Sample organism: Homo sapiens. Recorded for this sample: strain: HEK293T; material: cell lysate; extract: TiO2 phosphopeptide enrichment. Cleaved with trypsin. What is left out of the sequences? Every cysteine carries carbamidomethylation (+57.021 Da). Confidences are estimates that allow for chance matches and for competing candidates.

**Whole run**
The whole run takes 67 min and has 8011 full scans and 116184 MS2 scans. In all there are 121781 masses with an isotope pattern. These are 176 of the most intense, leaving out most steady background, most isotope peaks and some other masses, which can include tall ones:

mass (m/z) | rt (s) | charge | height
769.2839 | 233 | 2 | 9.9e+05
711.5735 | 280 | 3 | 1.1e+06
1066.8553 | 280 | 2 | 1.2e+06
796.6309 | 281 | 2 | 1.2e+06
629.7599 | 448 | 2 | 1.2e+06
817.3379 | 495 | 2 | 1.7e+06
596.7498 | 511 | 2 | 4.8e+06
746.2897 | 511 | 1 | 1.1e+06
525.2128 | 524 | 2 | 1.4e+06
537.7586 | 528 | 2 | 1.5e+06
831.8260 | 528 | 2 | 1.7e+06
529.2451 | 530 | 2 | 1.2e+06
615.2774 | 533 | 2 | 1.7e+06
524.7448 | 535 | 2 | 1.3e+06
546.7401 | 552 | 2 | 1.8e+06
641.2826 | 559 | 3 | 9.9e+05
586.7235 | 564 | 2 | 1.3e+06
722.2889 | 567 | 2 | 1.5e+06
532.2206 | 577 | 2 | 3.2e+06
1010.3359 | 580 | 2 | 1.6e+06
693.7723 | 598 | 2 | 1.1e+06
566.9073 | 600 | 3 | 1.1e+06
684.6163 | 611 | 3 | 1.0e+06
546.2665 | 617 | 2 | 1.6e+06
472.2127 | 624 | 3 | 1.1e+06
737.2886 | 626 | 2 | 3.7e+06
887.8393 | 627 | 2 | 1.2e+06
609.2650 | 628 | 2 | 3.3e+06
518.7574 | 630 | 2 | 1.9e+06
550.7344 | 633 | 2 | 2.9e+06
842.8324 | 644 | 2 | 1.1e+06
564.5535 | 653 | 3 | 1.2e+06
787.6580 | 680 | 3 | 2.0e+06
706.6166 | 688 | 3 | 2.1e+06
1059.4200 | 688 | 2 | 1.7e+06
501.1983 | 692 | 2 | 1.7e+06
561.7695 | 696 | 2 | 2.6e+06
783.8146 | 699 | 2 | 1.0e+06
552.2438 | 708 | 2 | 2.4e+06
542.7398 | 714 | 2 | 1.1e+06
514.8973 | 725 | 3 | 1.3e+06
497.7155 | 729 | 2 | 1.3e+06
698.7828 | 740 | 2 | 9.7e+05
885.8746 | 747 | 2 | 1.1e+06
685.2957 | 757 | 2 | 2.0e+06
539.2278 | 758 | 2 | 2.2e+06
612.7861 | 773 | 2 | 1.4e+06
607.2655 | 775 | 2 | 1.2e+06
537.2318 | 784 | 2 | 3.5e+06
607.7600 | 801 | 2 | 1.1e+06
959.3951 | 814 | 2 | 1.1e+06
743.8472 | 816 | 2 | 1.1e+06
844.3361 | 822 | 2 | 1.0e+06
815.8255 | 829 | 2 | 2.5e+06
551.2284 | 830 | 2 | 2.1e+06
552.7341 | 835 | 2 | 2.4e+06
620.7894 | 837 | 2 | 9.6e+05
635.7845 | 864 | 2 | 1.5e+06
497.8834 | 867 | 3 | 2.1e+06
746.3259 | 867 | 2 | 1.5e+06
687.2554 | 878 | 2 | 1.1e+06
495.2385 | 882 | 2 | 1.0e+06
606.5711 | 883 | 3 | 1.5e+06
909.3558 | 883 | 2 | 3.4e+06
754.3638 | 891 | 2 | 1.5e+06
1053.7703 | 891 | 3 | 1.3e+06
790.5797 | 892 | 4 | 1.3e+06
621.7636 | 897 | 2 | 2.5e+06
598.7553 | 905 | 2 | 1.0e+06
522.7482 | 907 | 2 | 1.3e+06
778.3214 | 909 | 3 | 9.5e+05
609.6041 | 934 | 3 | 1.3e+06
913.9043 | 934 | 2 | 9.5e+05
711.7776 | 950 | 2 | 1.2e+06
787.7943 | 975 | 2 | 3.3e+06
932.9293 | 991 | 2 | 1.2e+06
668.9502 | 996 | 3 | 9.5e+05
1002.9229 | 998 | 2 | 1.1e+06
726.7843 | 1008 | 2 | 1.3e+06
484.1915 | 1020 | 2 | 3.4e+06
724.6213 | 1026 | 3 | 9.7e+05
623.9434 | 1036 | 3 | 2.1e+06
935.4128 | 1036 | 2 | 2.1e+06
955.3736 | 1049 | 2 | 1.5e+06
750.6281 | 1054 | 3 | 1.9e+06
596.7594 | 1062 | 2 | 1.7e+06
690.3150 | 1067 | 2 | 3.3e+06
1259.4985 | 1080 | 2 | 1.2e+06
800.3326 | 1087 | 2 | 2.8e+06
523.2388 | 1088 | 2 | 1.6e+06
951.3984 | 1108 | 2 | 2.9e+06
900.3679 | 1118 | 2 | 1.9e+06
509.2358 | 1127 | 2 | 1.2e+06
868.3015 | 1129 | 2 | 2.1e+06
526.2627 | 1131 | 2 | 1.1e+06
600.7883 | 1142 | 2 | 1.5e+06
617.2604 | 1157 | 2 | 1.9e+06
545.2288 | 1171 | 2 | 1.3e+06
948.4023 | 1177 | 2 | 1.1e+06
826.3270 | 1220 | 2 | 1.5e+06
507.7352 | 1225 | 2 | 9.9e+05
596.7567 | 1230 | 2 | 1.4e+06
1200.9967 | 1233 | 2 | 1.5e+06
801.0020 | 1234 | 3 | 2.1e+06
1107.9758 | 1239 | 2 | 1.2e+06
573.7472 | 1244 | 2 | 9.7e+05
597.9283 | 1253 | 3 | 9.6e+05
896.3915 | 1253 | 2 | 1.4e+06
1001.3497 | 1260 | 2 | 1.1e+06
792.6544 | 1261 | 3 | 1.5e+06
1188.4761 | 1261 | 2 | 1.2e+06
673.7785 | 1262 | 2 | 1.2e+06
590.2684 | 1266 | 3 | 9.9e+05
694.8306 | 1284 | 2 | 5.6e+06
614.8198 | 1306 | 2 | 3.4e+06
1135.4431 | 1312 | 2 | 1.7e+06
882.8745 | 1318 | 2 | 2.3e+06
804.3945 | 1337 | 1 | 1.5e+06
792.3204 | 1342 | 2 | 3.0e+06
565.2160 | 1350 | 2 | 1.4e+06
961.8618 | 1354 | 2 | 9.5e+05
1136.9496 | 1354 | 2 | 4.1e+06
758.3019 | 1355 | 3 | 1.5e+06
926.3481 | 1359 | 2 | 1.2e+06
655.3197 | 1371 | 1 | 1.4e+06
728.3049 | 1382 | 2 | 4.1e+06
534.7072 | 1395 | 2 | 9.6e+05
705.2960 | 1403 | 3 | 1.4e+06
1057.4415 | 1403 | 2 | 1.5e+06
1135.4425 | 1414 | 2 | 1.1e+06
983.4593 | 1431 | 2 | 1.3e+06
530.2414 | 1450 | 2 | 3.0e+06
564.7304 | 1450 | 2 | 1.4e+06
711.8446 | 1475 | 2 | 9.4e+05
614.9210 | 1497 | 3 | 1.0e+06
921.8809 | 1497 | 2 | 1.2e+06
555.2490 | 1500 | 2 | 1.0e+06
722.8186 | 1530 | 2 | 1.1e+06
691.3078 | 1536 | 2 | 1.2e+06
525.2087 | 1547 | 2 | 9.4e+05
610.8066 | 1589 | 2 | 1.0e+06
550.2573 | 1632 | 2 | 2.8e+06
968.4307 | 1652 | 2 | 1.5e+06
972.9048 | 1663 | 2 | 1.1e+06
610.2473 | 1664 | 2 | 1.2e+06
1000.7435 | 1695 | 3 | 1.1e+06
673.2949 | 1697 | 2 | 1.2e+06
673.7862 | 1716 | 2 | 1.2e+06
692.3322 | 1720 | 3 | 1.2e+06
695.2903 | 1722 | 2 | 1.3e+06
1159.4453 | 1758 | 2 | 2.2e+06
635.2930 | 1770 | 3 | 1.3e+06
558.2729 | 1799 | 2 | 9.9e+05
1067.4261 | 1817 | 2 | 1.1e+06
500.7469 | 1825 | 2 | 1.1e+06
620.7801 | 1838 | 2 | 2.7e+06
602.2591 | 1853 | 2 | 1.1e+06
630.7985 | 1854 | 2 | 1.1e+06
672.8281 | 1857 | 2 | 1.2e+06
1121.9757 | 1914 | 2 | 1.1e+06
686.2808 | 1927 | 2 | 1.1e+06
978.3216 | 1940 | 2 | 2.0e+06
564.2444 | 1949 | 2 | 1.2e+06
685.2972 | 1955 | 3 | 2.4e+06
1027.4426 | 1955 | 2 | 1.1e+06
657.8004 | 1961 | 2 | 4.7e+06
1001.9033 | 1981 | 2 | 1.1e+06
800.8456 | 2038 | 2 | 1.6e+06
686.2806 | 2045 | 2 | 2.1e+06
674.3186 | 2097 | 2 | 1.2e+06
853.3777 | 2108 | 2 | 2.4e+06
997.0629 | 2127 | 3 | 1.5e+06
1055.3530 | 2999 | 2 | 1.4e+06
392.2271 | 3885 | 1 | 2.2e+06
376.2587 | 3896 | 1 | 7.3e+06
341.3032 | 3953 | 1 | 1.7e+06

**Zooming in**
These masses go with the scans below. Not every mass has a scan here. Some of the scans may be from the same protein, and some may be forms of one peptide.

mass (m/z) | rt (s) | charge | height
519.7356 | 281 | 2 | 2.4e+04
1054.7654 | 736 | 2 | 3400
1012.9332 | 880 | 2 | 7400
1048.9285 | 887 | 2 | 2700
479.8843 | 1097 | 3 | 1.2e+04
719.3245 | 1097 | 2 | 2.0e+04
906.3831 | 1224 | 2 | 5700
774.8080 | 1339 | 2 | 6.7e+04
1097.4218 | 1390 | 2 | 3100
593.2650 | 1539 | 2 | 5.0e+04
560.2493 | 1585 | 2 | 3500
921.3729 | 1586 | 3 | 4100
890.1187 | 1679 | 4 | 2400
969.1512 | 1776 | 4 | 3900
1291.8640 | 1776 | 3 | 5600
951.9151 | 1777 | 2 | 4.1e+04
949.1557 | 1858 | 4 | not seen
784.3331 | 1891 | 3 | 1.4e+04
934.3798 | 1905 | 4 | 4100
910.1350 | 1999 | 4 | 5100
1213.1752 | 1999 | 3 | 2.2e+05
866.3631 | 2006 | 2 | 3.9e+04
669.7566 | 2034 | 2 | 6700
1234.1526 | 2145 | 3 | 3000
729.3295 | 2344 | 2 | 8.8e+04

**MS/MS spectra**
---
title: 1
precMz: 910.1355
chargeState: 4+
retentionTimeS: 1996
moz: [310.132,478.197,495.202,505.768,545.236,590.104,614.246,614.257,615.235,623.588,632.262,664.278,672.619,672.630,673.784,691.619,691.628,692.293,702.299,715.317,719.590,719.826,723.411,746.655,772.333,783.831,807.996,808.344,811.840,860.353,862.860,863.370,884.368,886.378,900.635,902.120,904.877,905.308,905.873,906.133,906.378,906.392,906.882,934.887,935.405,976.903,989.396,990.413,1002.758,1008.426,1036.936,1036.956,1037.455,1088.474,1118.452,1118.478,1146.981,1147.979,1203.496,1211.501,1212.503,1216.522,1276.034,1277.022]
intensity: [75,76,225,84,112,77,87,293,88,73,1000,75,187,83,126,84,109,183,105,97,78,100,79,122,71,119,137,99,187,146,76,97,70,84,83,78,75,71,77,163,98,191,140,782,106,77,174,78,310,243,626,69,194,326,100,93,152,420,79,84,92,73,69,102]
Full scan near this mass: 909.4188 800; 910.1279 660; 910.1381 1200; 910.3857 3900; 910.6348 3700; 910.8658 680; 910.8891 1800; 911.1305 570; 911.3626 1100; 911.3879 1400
Top candidate: QGSGSSQPMEVQEGYGFGSGDDPY[Phospho]SSAEPHVSGVK (good)
Source protein: Transcription intermediary factor 1-beta (TRIM28, Q13263)
Peak identities: y7 at 723.411 | y10^2+ at 505.768 | y16^2+ at 862.860 | y17^2+ at 906.378 | y18^2+ at 934.887 | y18^3+ at 623.588 | y19^2+ at 1008.426 | y19^3+ at 672.619 | y20^2+ at 1036.936 | y20^3+ at 691.628 | y21^2+ at 1118.478 | y22^2+ at 1146.981 | y23^2+ at 1211.501 | y23^3+ at 807.996 | y28^3+ at 1002.758 | b7 at 632.262 | b9 at 860.353 | b10 at 989.396 | b11 at 1088.474 | b12 at 1216.522 | b7-18 at 614.257 | b7-17 at 615.235 | prec-17^4+ at 905.873 | int QEGY at 478.197 | y16^2+ M+1 at 863.370 | y17^2+ M+1 at 906.882

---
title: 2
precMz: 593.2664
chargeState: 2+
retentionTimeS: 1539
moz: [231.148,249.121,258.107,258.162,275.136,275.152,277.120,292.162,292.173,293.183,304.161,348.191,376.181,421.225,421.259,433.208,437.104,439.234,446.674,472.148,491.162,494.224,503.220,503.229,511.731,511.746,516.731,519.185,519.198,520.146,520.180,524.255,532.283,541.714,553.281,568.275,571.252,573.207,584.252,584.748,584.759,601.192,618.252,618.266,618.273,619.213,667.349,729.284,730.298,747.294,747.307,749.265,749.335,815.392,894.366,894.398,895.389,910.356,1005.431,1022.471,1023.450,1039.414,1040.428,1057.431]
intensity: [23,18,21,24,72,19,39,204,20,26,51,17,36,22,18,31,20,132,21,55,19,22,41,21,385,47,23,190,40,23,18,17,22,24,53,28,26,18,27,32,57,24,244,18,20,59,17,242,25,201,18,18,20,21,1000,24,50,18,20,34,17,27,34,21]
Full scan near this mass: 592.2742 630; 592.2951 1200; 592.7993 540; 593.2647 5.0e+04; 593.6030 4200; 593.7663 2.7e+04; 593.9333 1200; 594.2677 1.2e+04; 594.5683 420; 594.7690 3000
Top candidate: YKFEVY[Phospho]EK (firm)
Source protein: Dihydrofolate reductase (DHFR, P00374)
Peak identities: y3 at 519.185 | y4 at 618.252 | y5 at 747.294 | y6 at 894.366 | y7^2+ at 511.731 | b2 at 292.162 | b3 at 439.234 | b4 at 568.275 | b5 at 667.349 | b7 at 1039.414 | y5-18 at 729.284 | y7-17 at 1005.431 | y7-17^2+ at 503.220 | b2-17 at 275.136 | b3-18 at 421.225 | prec-18^2+ at 584.252 | prec-17^2+ at 584.748 | int FE-28 at 249.121 | int FE at 277.120 | int EVY[Phospho] at 472.148 | int EVY[Phospho]E at 601.192 | int FEVY[Phospho] at 619.213

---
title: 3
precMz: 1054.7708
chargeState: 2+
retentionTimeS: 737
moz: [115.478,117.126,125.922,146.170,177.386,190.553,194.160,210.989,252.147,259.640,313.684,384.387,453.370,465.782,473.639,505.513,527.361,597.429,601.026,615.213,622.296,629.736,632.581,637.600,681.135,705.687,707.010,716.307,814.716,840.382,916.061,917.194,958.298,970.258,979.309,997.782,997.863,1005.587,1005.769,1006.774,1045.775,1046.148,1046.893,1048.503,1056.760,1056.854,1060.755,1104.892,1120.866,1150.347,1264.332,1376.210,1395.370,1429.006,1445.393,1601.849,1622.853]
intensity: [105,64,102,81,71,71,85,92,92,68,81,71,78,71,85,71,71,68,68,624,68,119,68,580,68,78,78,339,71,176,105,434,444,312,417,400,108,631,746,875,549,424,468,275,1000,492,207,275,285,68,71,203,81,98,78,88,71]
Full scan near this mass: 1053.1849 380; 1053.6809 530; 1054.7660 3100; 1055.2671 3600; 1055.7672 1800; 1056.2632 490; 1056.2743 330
Top candidate: no confident match

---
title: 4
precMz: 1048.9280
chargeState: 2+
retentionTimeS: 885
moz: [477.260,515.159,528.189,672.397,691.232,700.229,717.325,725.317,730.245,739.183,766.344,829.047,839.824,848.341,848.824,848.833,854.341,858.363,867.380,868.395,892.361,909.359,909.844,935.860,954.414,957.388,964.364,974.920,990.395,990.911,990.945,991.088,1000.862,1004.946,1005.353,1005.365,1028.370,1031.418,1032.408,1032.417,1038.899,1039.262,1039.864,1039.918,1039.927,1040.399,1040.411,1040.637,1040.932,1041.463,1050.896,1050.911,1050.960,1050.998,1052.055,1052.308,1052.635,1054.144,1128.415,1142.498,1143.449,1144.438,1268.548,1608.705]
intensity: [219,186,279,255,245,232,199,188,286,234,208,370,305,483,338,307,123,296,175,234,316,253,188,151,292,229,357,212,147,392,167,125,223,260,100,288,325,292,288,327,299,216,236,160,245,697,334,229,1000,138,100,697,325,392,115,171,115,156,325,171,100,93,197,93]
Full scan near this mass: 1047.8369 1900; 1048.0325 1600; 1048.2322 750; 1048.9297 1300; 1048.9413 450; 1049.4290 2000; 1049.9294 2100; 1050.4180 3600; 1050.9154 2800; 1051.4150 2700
Top candidate: QVSSPY[Phospho]SQGESTCETQTK (fair); alternatively QVSSPYS[Phospho]QGESTCETQTK (speculative)
Source protein: Junctional cadherin 5-associated protein (JCAD, Q9P266)
Peak identities, assuming the first: y4 at 477.260 | y6 at 766.344 | y7 at 867.380 | y8 at 954.414 | y11 at 1268.548 | y14^2+ at 848.341 | b8 at 957.388 | b10 at 1143.449 | y14-17^2+ at 839.824 | prec-18^2+ at 1039.918 | prec-17^2+ at 1040.411

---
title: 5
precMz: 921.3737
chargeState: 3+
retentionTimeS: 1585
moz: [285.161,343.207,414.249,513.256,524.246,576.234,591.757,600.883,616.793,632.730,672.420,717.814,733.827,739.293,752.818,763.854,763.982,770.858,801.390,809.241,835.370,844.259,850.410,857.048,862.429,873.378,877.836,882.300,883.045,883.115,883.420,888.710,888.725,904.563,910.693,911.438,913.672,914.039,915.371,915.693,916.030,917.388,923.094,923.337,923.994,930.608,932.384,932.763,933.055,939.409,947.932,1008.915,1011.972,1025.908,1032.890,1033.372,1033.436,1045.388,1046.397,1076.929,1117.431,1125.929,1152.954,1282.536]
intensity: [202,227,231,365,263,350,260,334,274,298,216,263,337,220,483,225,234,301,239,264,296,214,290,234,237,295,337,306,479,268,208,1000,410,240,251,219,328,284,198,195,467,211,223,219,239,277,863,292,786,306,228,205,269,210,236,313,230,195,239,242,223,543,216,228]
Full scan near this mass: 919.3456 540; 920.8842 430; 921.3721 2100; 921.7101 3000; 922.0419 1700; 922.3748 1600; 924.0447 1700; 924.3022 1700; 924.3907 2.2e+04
Top candidate: RQPMPS[Phospho]PSEGSLSS[Phospho]GGMDQGSDAPAR (speculative); alternatively RQPMPS[Phospho]PSEGSLS[Phospho]SGGMDQGSDAPAR (speculative); alternatively RQPMPSPS[Phospho]EGSLSS[Phospho]GGMDQGSDAPAR (speculative); alternatively RQPMPSPSEGS[Phospho]LSS[Phospho]GGMDQGSDAPAR (speculative)
Source protein: Isoform 2 of Serine/threonine-protein kinase MRCK alpha (CDC42BPA, Q5VT25-2) (or a close relative), if the peptide is right
Peak identities, assuming the first: y3 at 343.207 | y4 at 414.249 | y8 at 801.390 | b4 at 513.256 | b13^2+ at 717.814 | b19^2+ at 1045.388 | b21^2+ at 1117.431 | b18-98^2+ at 932.384 | b22-98^2+ at 1125.929 | prec-98^3+ at 888.710 | prec-18^3+ at 915.371 | prec-17^3+ at 915.693 | prec-17^3+ M+1 at 916.030

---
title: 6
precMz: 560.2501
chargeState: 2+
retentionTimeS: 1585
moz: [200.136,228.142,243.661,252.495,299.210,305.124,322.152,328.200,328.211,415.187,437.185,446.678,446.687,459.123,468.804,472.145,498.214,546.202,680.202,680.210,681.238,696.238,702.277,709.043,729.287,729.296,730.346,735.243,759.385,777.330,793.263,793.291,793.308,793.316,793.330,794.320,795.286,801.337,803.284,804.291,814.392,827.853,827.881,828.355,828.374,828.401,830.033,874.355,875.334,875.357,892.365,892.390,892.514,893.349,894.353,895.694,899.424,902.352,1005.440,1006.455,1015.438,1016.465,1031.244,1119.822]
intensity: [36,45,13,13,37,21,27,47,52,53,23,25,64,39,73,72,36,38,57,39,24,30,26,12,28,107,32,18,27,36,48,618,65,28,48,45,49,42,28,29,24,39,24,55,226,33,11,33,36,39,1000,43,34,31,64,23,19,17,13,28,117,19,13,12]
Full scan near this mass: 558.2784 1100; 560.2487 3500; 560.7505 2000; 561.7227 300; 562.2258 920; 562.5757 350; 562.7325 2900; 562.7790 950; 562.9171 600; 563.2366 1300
Top candidate: NIVLY[Phospho]DM[Oxidation]R (firm)
Source protein: DDB1- and CUL4-associated factor 13 (DCAF13, Q9NV06)
Peak identities: y2 at 322.152 | y3 at 437.185 | y4 at 680.210 | y5 at 793.291 | y6 at 892.365 | y6^2+ at 446.687 | y7 at 1005.440 | y2-17 at 305.124 | y5-64 at 729.296 | y6-18 at 874.355 | y6-17 at 875.334 | a2 at 200.136 | a3 at 299.210 | int LY[Phospho]D at 472.145

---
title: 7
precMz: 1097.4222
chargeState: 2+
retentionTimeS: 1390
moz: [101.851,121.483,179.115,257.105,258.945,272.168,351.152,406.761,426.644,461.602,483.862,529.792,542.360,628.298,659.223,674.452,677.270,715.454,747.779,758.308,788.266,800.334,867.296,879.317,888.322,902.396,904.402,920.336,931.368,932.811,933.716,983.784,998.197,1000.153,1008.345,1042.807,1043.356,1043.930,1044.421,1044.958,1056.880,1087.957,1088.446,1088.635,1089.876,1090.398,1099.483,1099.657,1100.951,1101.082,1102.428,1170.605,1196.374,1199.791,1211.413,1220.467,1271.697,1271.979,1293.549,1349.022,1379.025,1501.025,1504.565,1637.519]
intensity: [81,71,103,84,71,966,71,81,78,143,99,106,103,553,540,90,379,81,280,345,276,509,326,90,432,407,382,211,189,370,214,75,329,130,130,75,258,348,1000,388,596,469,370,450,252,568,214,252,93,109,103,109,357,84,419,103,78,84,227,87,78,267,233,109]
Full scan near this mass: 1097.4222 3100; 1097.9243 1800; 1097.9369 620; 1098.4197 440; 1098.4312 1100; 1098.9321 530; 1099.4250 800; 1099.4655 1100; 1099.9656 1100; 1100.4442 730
Top candidate: GGADSSDSQDSQQMDAY[Phospho]VPR (tentative)
Source protein: Junctional cadherin 5-associated protein (JCAD, Q9P266), if the peptide is right
Peak identities: y2 at 272.168 | y6 at 800.334 | y7 at 931.368 | b10 at 920.336 | b8-18 at 659.223 | b9-17 at 788.266

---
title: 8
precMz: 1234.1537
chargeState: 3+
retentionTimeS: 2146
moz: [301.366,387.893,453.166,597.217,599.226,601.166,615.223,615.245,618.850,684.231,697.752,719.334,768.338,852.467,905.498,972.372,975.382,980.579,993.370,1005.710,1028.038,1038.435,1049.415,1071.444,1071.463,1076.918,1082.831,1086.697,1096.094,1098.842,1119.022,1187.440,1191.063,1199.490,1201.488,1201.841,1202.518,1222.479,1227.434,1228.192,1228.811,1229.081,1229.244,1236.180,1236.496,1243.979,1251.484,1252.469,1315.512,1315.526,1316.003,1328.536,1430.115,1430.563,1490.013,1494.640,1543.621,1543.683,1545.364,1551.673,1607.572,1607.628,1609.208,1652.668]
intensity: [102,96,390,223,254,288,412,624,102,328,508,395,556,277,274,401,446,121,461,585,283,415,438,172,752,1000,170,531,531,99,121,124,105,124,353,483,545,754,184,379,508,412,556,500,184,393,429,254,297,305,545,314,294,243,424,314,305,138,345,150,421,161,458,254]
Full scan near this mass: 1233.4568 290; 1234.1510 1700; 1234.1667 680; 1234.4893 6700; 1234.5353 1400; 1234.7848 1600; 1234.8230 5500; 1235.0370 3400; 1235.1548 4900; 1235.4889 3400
Top candidate: [Gln->pyro-Glu]-QGSGSSQPMEVQEGY[Phospho]GFGSGDDPY[Phospho]SSAEPHVSGVK (tentative)
Source protein: Transcription intermediary factor 1-beta (TRIM28, Q13263), if the peptide is right
Peak identities: y8 at 852.467 | y13^2+ at 719.334 | y23^2+ at 1251.484 | y24^2+ at 1315.512 | y28^2+ at 1543.621 | y29^2+ at 1607.628 | b7 at 615.245 | b10 at 972.372 | b11 at 1071.444 | b12 at 1199.490 | b13 at 1328.536 | y9-18 at 905.498 | y14-17^2+ at 768.338 | b7-18 at 597.217 | prec-98^3+ at 1201.488 | y24^2+ M+1 at 1316.003

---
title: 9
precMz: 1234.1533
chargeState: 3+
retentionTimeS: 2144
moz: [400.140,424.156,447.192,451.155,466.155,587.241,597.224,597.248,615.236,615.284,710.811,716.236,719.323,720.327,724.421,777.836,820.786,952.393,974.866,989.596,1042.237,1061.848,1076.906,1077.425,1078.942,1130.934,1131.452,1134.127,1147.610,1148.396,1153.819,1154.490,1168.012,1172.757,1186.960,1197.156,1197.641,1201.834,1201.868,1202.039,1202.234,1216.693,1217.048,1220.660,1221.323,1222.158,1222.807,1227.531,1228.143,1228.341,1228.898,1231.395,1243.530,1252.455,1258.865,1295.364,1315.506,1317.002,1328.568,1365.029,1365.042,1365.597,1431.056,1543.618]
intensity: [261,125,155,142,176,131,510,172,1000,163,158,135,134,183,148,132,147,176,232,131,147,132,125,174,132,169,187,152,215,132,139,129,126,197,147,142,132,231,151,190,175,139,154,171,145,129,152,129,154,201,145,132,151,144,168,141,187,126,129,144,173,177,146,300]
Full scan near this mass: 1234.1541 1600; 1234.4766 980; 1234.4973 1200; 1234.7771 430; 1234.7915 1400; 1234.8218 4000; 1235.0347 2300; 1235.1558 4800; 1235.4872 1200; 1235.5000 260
Top candidate: [Gln->pyro-Glu]-QGSGSSQPMEVQEGY[Phospho]GFGSGDDPY[Phospho]SSAEPHVSGVK (tentative)
Source protein: Transcription intermediary factor 1-beta (TRIM28, Q13263), if the peptide is right
Peak identities: y13^2+ at 719.323 | y22^2+ at 1186.960 | y24^2+ at 1315.506 | y25^2+ at 1365.042 | y28^2+ at 1543.618 | b5 at 400.140 | b7 at 615.236 | y13-17^2+ at 710.811 | b7-18 at 597.224 | a7 at 587.241 | prec-18^3+ at 1228.143

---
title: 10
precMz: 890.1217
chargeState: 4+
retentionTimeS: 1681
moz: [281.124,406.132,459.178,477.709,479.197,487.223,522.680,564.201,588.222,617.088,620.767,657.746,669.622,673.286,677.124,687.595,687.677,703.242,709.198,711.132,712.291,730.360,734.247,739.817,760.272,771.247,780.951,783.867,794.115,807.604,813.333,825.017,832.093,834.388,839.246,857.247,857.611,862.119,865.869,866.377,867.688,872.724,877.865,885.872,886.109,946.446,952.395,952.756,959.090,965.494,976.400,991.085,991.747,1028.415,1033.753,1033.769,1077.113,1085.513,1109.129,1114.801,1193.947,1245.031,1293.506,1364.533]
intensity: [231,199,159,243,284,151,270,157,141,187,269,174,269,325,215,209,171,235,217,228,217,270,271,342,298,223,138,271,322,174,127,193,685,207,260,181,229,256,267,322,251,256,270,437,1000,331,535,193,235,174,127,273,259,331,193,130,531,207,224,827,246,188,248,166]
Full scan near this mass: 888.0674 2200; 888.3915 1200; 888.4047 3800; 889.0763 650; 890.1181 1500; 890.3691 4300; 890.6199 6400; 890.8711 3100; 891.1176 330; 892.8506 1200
Top candidate: DTNQEDGVIISEHGEDEMDMES[Phospho]EKEEEKPK (tentative); alternatively DTNQEDGVIIS[Phospho]EHGEDEMDMESEKEEEKPK (speculative)
Source protein: PAX3- and PAX7-binding protein 1 (PAXBP1, Q9Y5B6), if the peptide is right
Peak identities, assuming the first: y21^2+ at 1293.506 | y24^3+ at 952.395 | y26^3+ at 1033.769 | b4 at 459.178 | b5 at 588.222 | b6 at 703.242 | b7 at 760.272 | b10 at 1085.513 | b14-17^2+ at 739.817 | prec-17^4+ at 885.872

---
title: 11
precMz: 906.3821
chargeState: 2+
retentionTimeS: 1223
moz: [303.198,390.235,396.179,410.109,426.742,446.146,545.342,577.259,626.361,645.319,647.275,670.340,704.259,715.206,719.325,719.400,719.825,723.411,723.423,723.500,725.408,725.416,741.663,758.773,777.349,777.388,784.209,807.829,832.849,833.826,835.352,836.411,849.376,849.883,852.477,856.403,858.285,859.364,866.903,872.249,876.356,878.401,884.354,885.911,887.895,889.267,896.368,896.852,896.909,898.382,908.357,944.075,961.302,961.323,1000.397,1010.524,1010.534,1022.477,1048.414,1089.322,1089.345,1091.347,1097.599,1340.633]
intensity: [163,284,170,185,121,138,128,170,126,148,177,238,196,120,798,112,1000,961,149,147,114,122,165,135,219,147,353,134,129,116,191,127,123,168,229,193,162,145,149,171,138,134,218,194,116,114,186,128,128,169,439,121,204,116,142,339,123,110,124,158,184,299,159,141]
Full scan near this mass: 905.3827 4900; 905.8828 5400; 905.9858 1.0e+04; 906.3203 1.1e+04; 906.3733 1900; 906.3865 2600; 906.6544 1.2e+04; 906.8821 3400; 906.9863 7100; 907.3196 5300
Top candidate: SGDDPYS[Phospho]SAEPHVSGVK (speculative); alternatively SGDDPY[Phospho]SSAEPHVSGVK (speculative)
Source protein: Transcription intermediary factor 1-beta (TRIM28, Q13263), if the peptide is right
Peak identities, assuming the first: y3 at 303.198 | y4 at 390.235 | y6 at 626.361 | y7 at 723.411 | y10 at 1010.524 | y13^2+ at 719.325 | b8 at 889.267 | b10 at 1089.345 | y13-98^2+ at 670.340 | b7-98 at 704.259 | b7-18 at 784.209 | y13^2+ M+1 at 719.825

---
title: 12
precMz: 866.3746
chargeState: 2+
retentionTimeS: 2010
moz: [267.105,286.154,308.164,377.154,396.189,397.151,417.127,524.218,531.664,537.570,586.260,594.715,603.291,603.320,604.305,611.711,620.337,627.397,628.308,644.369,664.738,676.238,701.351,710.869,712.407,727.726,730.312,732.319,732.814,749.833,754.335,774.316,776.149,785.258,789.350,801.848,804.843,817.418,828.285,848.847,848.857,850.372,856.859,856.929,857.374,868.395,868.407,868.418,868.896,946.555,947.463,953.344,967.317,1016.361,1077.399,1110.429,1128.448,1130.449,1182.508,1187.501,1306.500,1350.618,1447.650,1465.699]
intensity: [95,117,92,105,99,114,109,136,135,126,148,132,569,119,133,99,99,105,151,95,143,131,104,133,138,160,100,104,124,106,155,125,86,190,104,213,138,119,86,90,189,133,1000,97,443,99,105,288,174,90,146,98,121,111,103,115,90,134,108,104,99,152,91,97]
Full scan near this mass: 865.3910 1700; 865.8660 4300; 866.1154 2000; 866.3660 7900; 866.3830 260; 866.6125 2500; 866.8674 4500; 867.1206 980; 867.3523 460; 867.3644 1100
Top candidate: EHQFY[Phospho]ETLPAEMR selected as M+1 (tentative)
Source protein: Inositol hexakisphosphate kinase 2 (IP6K2, Q9UHH9), if the peptide is right
Peak identities: y5 at 603.291 | y7 at 817.418 | y11^2+ at 732.814 | b2 at 267.105 | b5 at 785.258 | b8 at 1128.448 | y5-17 at 586.260 | b3-18 at 377.154 | b4-18 at 524.218 | b8-18 at 1110.429 | prec-18^2+ at 856.859

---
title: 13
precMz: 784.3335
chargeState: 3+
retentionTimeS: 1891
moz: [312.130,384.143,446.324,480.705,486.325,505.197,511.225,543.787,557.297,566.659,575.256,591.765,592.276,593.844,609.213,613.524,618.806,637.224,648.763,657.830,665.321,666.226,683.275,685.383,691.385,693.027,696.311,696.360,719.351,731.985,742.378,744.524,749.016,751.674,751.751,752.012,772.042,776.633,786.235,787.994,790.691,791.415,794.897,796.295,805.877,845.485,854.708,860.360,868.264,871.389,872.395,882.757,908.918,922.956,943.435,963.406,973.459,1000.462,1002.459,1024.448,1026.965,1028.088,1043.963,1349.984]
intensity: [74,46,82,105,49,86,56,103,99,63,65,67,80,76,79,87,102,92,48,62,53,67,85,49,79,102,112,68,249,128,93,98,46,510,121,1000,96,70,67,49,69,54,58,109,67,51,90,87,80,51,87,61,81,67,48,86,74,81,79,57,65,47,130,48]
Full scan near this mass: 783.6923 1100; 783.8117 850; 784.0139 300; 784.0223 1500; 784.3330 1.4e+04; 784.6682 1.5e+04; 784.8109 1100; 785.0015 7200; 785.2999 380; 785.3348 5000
Top candidate: S[Phospho]PSGGAAGPLLT[Phospho]PSQSLDGS[Phospho]RR (speculative); alternatively S[Phospho]PSGGAAGPLLT[Phospho]PSQS[Phospho]LDGSRR (speculative); alternatively S[Phospho]PSGGAAGPLLT[Phospho]PS[Phospho]QSLDGSRR (speculative)
Source protein: BTB/POZ domain-containing protein KCTD12 (KCTD12, Q96CX2), if the peptide is right
Peak identities, assuming the first: y10^2+ at 591.765 | y15^2+ at 872.395 | y17^2+ at 943.435 | y19^2+ at 1000.462 | y20^2+ at 1043.963 | y20^3+ at 696.311 | y6-98 at 685.383 | y14-98^2+ at 794.897 | y18-98^2+ at 922.956 | prec-98^3+ at 751.674 | prec-98^3+ M+1 at 752.012

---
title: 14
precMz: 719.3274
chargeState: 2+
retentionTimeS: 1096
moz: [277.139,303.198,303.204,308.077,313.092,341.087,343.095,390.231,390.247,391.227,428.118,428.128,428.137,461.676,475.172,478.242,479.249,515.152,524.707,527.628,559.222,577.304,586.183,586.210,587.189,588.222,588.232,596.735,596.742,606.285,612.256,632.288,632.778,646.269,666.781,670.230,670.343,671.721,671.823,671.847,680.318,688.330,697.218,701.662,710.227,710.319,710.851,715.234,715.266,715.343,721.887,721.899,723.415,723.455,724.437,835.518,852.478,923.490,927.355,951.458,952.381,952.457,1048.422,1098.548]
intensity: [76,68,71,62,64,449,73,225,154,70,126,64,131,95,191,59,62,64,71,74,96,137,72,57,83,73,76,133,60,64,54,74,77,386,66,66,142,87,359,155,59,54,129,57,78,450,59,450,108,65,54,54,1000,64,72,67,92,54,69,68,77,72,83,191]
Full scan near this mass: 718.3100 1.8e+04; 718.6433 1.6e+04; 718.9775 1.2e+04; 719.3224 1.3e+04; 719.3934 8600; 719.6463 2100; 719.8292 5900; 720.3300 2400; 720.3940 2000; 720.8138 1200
Top candidate: PY[Phospho]SSAEPHVSGVK (firm)
Source protein: Transcription intermediary factor 1-beta (TRIM28, Q13263)
Peak identities: y3 at 303.204 | y4 at 390.231 | y7 at 723.415 | y9 at 923.490 | b2 at 341.087 | b3 at 428.118 | b4 at 515.152 | b5 at 586.183 | b6 at 715.234 | b8^2+ at 475.172 | b9 at 1048.422 | b9^2+ at 524.707 | b11^2+ at 596.735 | b12^2+ at 646.269 | b6-18 at 697.218 | b10-18^2+ at 559.222 | a2 at 313.092 | prec-98^2+ at 670.343 | prec-18^2+ at 710.319 | int PHVSG at 478.242 | int PHVSGV at 577.304

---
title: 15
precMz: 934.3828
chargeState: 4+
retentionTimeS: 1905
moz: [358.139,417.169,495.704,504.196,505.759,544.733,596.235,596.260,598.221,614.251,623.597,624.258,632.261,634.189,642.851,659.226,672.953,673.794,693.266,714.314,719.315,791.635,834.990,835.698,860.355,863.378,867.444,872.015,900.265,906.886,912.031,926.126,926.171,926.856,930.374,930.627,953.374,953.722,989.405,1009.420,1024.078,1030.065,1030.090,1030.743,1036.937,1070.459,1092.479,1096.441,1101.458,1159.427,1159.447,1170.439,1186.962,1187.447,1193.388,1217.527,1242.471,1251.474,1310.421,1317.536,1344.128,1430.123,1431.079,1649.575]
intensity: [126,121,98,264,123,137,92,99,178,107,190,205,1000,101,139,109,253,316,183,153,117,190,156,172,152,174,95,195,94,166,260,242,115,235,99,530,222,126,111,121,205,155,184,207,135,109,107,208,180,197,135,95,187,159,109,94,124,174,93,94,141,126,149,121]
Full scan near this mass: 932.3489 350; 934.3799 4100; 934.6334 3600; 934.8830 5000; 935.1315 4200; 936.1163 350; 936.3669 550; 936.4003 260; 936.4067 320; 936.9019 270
Top candidate: QGSGSSQPM[Oxidation]EVQEGY[Phospho]GFGSGDDPY[Phospho]SSAEPHVSGVK selected as M+1 (tentative)
Source protein: Transcription intermediary factor 1-beta (TRIM28, Q13263), if the peptide is right
Peak identities: y10^2+ at 505.759 | y13^2+ at 719.315 | y18^3+ at 623.597 | y20^2+ at 1036.937 | y22^2+ at 1186.962 | y22^3+ at 791.635 | y23^2+ at 1251.474 | y26^3+ at 953.374 | b5 at 417.169 | b6 at 504.196 | b7 at 632.261 | y23-18^2+ at 1242.471 | b7-18 at 614.251

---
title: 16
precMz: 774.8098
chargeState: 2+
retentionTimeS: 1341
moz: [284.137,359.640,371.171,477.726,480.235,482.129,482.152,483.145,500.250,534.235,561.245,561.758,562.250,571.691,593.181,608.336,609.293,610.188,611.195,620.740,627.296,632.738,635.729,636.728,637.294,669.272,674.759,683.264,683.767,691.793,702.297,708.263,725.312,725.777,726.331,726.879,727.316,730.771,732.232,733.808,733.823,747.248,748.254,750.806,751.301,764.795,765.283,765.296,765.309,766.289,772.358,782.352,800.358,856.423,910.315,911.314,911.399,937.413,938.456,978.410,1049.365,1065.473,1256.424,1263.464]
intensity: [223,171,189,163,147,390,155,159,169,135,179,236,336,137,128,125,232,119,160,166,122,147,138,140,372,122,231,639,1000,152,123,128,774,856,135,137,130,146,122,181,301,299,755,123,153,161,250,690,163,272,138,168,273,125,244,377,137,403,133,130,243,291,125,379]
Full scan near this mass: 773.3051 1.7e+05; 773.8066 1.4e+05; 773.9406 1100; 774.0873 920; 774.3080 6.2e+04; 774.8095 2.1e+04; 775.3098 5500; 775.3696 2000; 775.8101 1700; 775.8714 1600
Top candidate: no reliable match

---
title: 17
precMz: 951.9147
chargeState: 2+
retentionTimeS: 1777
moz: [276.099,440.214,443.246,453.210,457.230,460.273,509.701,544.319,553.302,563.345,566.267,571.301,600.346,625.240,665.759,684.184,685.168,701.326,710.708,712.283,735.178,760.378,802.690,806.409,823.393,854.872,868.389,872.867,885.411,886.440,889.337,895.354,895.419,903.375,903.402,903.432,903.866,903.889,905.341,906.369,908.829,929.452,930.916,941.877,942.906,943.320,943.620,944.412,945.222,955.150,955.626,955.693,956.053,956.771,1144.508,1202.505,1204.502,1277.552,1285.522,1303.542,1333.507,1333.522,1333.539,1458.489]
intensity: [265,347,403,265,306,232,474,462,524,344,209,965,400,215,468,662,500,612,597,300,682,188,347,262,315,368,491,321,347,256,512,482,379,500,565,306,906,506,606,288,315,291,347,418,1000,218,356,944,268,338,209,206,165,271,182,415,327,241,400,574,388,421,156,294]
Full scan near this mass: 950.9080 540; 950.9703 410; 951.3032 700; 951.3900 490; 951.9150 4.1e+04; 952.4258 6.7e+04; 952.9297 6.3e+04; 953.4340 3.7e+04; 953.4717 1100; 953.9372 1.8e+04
Top candidate: VHTDFTPSPY[Phospho]DTDSLK (good)
Source protein: SAM and SH3 domain-containing protein 1 (SASH1, O94885) (or a close relative)
Peak identities: y8^2+ at 509.701 | y10 at 1202.505 | y11 at 1303.542 | b4 at 453.210 | b6 at 701.326 | b8 at 885.411 | y11-18 at 1285.522 | b12-18^2+ at 712.283 | prec-18^2+ at 942.906

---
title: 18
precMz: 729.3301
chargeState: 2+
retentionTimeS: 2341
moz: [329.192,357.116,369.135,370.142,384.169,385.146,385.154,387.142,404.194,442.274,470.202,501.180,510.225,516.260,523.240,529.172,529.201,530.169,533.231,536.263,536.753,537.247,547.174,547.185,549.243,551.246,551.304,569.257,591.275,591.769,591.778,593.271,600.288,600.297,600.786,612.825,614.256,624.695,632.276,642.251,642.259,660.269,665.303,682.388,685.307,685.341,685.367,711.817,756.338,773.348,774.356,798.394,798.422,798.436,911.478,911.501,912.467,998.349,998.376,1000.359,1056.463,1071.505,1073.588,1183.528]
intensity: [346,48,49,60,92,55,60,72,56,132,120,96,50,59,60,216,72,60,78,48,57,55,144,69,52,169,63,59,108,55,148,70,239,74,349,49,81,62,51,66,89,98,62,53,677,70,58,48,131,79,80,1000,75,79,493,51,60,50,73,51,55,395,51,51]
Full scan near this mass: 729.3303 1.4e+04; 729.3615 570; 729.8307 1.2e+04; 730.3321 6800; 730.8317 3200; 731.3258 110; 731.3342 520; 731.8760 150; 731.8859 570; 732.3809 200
Top candidate: EEQCILY[Phospho]LGPR (firm)
Source protein: Peptidyl-prolyl cis-trans isomerase FKBP5 (FKBP5, Q13451)
Peak identities: y3 at 329.192 | y4 at 442.274 | y5 at 685.307 | y6 at 798.394 | y7 at 911.478 | y8 at 1071.505 | y8^2+ at 536.263 | y9^2+ at 600.288 | b4 at 547.185 | b5 at 660.269 | b6 at 773.348 | y9-17^2+ at 591.769 | b3-18 at 369.135 | b4-18 at 529.172 | b5-18 at 642.259 | b6-17 at 756.338 | b7-18 at 998.376 | a5 at 632.276 | y9^2+ M+1 at 600.786

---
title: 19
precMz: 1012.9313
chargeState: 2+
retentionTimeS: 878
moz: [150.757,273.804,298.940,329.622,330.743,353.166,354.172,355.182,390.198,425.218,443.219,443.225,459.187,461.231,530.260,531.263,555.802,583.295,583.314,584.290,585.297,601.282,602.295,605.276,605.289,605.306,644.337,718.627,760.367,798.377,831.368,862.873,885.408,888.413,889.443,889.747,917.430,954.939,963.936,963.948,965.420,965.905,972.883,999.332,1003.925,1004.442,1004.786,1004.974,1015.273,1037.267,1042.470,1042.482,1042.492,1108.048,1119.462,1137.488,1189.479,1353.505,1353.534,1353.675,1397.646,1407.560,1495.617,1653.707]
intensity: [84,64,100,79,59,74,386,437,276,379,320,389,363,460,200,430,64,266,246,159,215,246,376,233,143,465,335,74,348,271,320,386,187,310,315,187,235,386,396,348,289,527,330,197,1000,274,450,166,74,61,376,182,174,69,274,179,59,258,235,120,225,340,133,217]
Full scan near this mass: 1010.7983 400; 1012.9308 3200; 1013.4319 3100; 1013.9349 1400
Top candidate: ASAAAASAASGS[Phospho]PGPGEGSAGGEK (tentative); alternatively ASAAAASAAS[Phospho]GSPGPGEGSAGGEK (speculative)
Source protein: Transcription intermediary factor 1-beta (TRIM28, Q13263)
Peak identities, assuming the first: y4 at 390.198 | y5 at 461.231 | y7 at 605.289 | y10 at 888.413 | y12 at 1042.482 | y15 at 1353.534 | y17 at 1495.617 | y19 at 1653.707 | y20^2+ at 862.873 | b6 at 443.225 | b7 at 530.260 | b8 at 601.282 | y16-17 at 1407.560 | y17-98 at 1397.646 | b5-18 at 354.172 | b6-18 at 425.218 | b8-18 at 583.295 | b11-18 at 798.377 | b12-98 at 885.408 | b14-18 at 1119.462 | prec-98^2+ at 963.948 | prec-18^2+ at 1003.925

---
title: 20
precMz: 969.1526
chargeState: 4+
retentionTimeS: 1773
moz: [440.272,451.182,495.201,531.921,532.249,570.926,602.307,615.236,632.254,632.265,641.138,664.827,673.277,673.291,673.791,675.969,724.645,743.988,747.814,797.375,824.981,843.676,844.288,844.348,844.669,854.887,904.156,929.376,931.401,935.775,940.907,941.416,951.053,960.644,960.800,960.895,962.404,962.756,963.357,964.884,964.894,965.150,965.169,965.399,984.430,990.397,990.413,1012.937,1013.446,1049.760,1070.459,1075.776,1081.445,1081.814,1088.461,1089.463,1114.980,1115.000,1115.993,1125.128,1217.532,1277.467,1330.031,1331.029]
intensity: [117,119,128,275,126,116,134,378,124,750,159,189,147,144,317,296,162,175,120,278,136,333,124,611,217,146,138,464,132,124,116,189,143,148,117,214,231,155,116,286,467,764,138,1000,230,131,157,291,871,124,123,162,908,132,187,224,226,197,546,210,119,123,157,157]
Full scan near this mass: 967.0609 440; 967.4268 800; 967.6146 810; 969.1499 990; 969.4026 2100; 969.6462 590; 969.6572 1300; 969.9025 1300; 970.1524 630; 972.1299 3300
Relative to scan 1, this peptide measures about 236.07 Da heavier. Recurring here: that scan's b7 and b11. Moved by the same mass, divided by the ion's charge: scan 1's y28^3+ to 1081.445 (y29^3+ here).
Top candidate: QGSGSSQPMEVQEGY[Phospho]GFGSGDDPY[Phospho]SSAEPHVSGVKR (good)
Source protein: Transcription intermediary factor 1-beta (TRIM28, Q13263)
Peak identities: y14^2+ at 797.375 | y14^3+ at 531.921 | y15^2+ at 854.887 | y17^2+ at 940.907 | y18^2+ at 984.430 | y19^2+ at 1012.937 | y20^3+ at 724.645 | y21^2+ at 1114.980 | y23^3+ at 843.676 | y25^3+ at 929.376 | y26^3+ at 962.404 | y29^3+ at 1081.445 | b7 at 632.265 | b11 at 1088.461 | b7-17 at 615.236 | b11-18 at 1070.459 | prec-17^4+ at 964.894 | y17^2+ M+1 at 941.416 | prec-17^4+ M+1 at 965.150 | prec-17^4+ M+2 at 965.399 | b11 M+1 at 1089.463

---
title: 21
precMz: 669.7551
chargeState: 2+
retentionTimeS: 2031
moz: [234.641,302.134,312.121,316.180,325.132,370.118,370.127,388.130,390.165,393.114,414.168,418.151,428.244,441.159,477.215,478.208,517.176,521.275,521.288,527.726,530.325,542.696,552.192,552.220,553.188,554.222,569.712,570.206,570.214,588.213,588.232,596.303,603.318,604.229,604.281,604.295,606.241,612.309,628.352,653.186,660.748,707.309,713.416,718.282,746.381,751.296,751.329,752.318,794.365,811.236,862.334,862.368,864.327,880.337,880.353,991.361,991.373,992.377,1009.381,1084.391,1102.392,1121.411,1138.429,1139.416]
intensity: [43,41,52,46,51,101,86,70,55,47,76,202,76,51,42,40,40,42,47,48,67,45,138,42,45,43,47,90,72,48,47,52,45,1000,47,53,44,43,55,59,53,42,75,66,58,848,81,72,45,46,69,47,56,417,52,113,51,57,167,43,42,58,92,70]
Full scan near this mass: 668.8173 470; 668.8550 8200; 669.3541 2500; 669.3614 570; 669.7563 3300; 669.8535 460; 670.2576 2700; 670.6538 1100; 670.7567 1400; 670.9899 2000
Top candidate: EAEEEFWY[Phospho]R (firm)
Source protein: NADH dehydrogenase [ubiquinone] 1 beta subcomplex subunit 9 (NDUFB9, Q9Y6M9)
Peak identities: y2 at 418.151 | y3 at 604.229 | y4 at 751.296 | y5 at 880.337 | y6 at 1009.381 | y7 at 1138.429 | y7^2+ at 569.712 | b5 at 588.213 | y5-18 at 862.334 | y6-18 at 991.373 | y7-17 at 1121.411 | b3-18 at 312.121 | b4-18 at 441.159 | b5-18 at 570.206 | a3 at 302.134 | prec-18^2+ at 660.748 | y6-18 M+1 at 992.377

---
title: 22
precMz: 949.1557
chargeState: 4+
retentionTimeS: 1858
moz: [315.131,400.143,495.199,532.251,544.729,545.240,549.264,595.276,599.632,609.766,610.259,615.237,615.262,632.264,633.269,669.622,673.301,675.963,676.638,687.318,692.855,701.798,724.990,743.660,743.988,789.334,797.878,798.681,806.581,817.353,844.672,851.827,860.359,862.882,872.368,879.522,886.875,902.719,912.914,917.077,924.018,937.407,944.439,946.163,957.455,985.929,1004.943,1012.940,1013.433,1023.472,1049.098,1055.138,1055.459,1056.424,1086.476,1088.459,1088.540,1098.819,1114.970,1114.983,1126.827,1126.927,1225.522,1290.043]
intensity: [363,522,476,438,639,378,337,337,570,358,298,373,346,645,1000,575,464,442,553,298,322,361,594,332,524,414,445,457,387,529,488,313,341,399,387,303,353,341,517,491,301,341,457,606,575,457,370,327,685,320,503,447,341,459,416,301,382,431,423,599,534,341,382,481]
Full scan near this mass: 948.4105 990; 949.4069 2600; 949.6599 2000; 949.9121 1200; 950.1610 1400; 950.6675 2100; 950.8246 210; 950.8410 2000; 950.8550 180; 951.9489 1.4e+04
Relative to scan 20, this peptide measures about 79.99 Da lighter. Shared peaks include scan 20's b7, b11, y19^2+ and y21^2+. Shifted by that mass, divided by the ion's charge: that scan's y25^3+ to 902.719.
Top candidate: QGSGSSQPMEVQEGYGFGSGDDPY[Phospho]SSAEPHVSGVKR (tentative)
Source protein: Transcription intermediary factor 1-beta (TRIM28, Q13263), if the peptide is right
Peak identities: y8 at 879.522 | y19^2+ at 1012.940 | y20^2+ at 1086.476 | y21^2+ at 1114.983 | y21^3+ at 743.660 | y25^3+ at 902.719 | b7 at 632.264 | b9 at 860.359 | b11 at 1088.459 | b5-17 at 400.143 | b7-17 at 615.237 | y21^3+ M+1 at 743.988 | y19^2+ M+1 at 1013.433

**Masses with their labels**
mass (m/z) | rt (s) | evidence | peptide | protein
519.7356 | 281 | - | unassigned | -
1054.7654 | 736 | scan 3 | unassigned | -
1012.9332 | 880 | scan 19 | ASAAAASAASGS[Phospho]PGPGEGSAGGEK (site uncertain) | TRIM28
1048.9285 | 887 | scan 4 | QVSSPY[Phospho]SQGESTCETQTK (site uncertain) | JCAD
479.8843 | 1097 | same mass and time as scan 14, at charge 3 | PY[Phospho]SSAEPHVSGVK | TRIM28
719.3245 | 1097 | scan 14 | PY[Phospho]SSAEPHVSGVK | TRIM28
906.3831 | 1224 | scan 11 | SGDDPYS[Phospho]SAEPHVSGVK (only a guess) | TRIM28, if the peptide is right
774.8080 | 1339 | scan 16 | unassigned | -
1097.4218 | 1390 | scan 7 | GGADSSDSQDSQQMDAY[Phospho]VPR (uncertain) | JCAD, if the peptide is right
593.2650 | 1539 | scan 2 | YKFEVY[Phospho]EK | DHFR
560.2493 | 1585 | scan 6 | NIVLY[Phospho]DM[Oxidation]R | DCAF13
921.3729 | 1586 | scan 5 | RQPMPS[Phospho]PSEGSLSS[Phospho]GGMDQGSDAPAR (only a guess) | CDC42BPA (or a close relative), if the peptide is right
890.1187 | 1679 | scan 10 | DTNQEDGVIISEHGEDEMDMES[Phospho]EKEEEKPK (only a guess) | PAXBP1, if the peptide is right
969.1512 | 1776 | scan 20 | QGSGSSQPMEVQEGY[Phospho]GFGSGDDPY[Phospho]SSAEPHVSGVKR | TRIM28
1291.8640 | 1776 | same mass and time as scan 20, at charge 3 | QGSGSSQPMEVQEGY[Phospho]GFGSGDDPY[Phospho]SSAEPHVSGVKR | TRIM28
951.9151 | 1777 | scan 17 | VHTDFTPSPY[Phospho]DTDSLK | SASH1 (or a close relative)
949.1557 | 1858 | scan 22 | QGSGSSQPMEVQEGYGFGSGDDPY[Phospho]SSAEPHVSGVKR (uncertain) | TRIM28, if the peptide is right
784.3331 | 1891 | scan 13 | S[Phospho]PSGGAAGPLLT[Phospho]PSQSLDGS[Phospho]RR (only a guess) | KCTD12, if the peptide is right
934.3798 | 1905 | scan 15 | QGSGSSQPM[Oxidation]EVQEGY[Phospho]GFGSGDDPY[Phospho]SSAEPHVSGVK selected as M+1 (only a guess) | TRIM28, if the peptide is right
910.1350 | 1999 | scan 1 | QGSGSSQPMEVQEGYGFGSGDDPY[Phospho]SSAEPHVSGVK | TRIM28
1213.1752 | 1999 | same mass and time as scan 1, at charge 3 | QGSGSSQPMEVQEGYGFGSGDDPY[Phospho]SSAEPHVSGVK | TRIM28
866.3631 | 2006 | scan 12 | EHQFY[Phospho]ETLPAEMR selected as M+1 (only a guess) | IP6K2, if the peptide is right
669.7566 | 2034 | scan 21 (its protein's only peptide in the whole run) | EAEEEFWY[Phospho]R | NDUFB9 (rests on one peptide)
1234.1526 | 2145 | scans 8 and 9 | [Gln->pyro-Glu]-QGSGSSQPMEVQEGY[Phospho]GFGSGDDPY[Phospho]SSAEPHVSGVK (uncertain) | TRIM28, if the peptide is right
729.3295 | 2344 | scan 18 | EEQCILY[Phospho]LGPR | FKBP5

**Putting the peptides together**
- Scans 1, 14, 19 and 20: 4 peptides of Transcription intermediary factor 1-beta (TRIM28, Q13263). These scans cover residues 8-31 and 435-470 of its 835 residues. Scans 8, 9, 11, 15 and 22 may belong here too.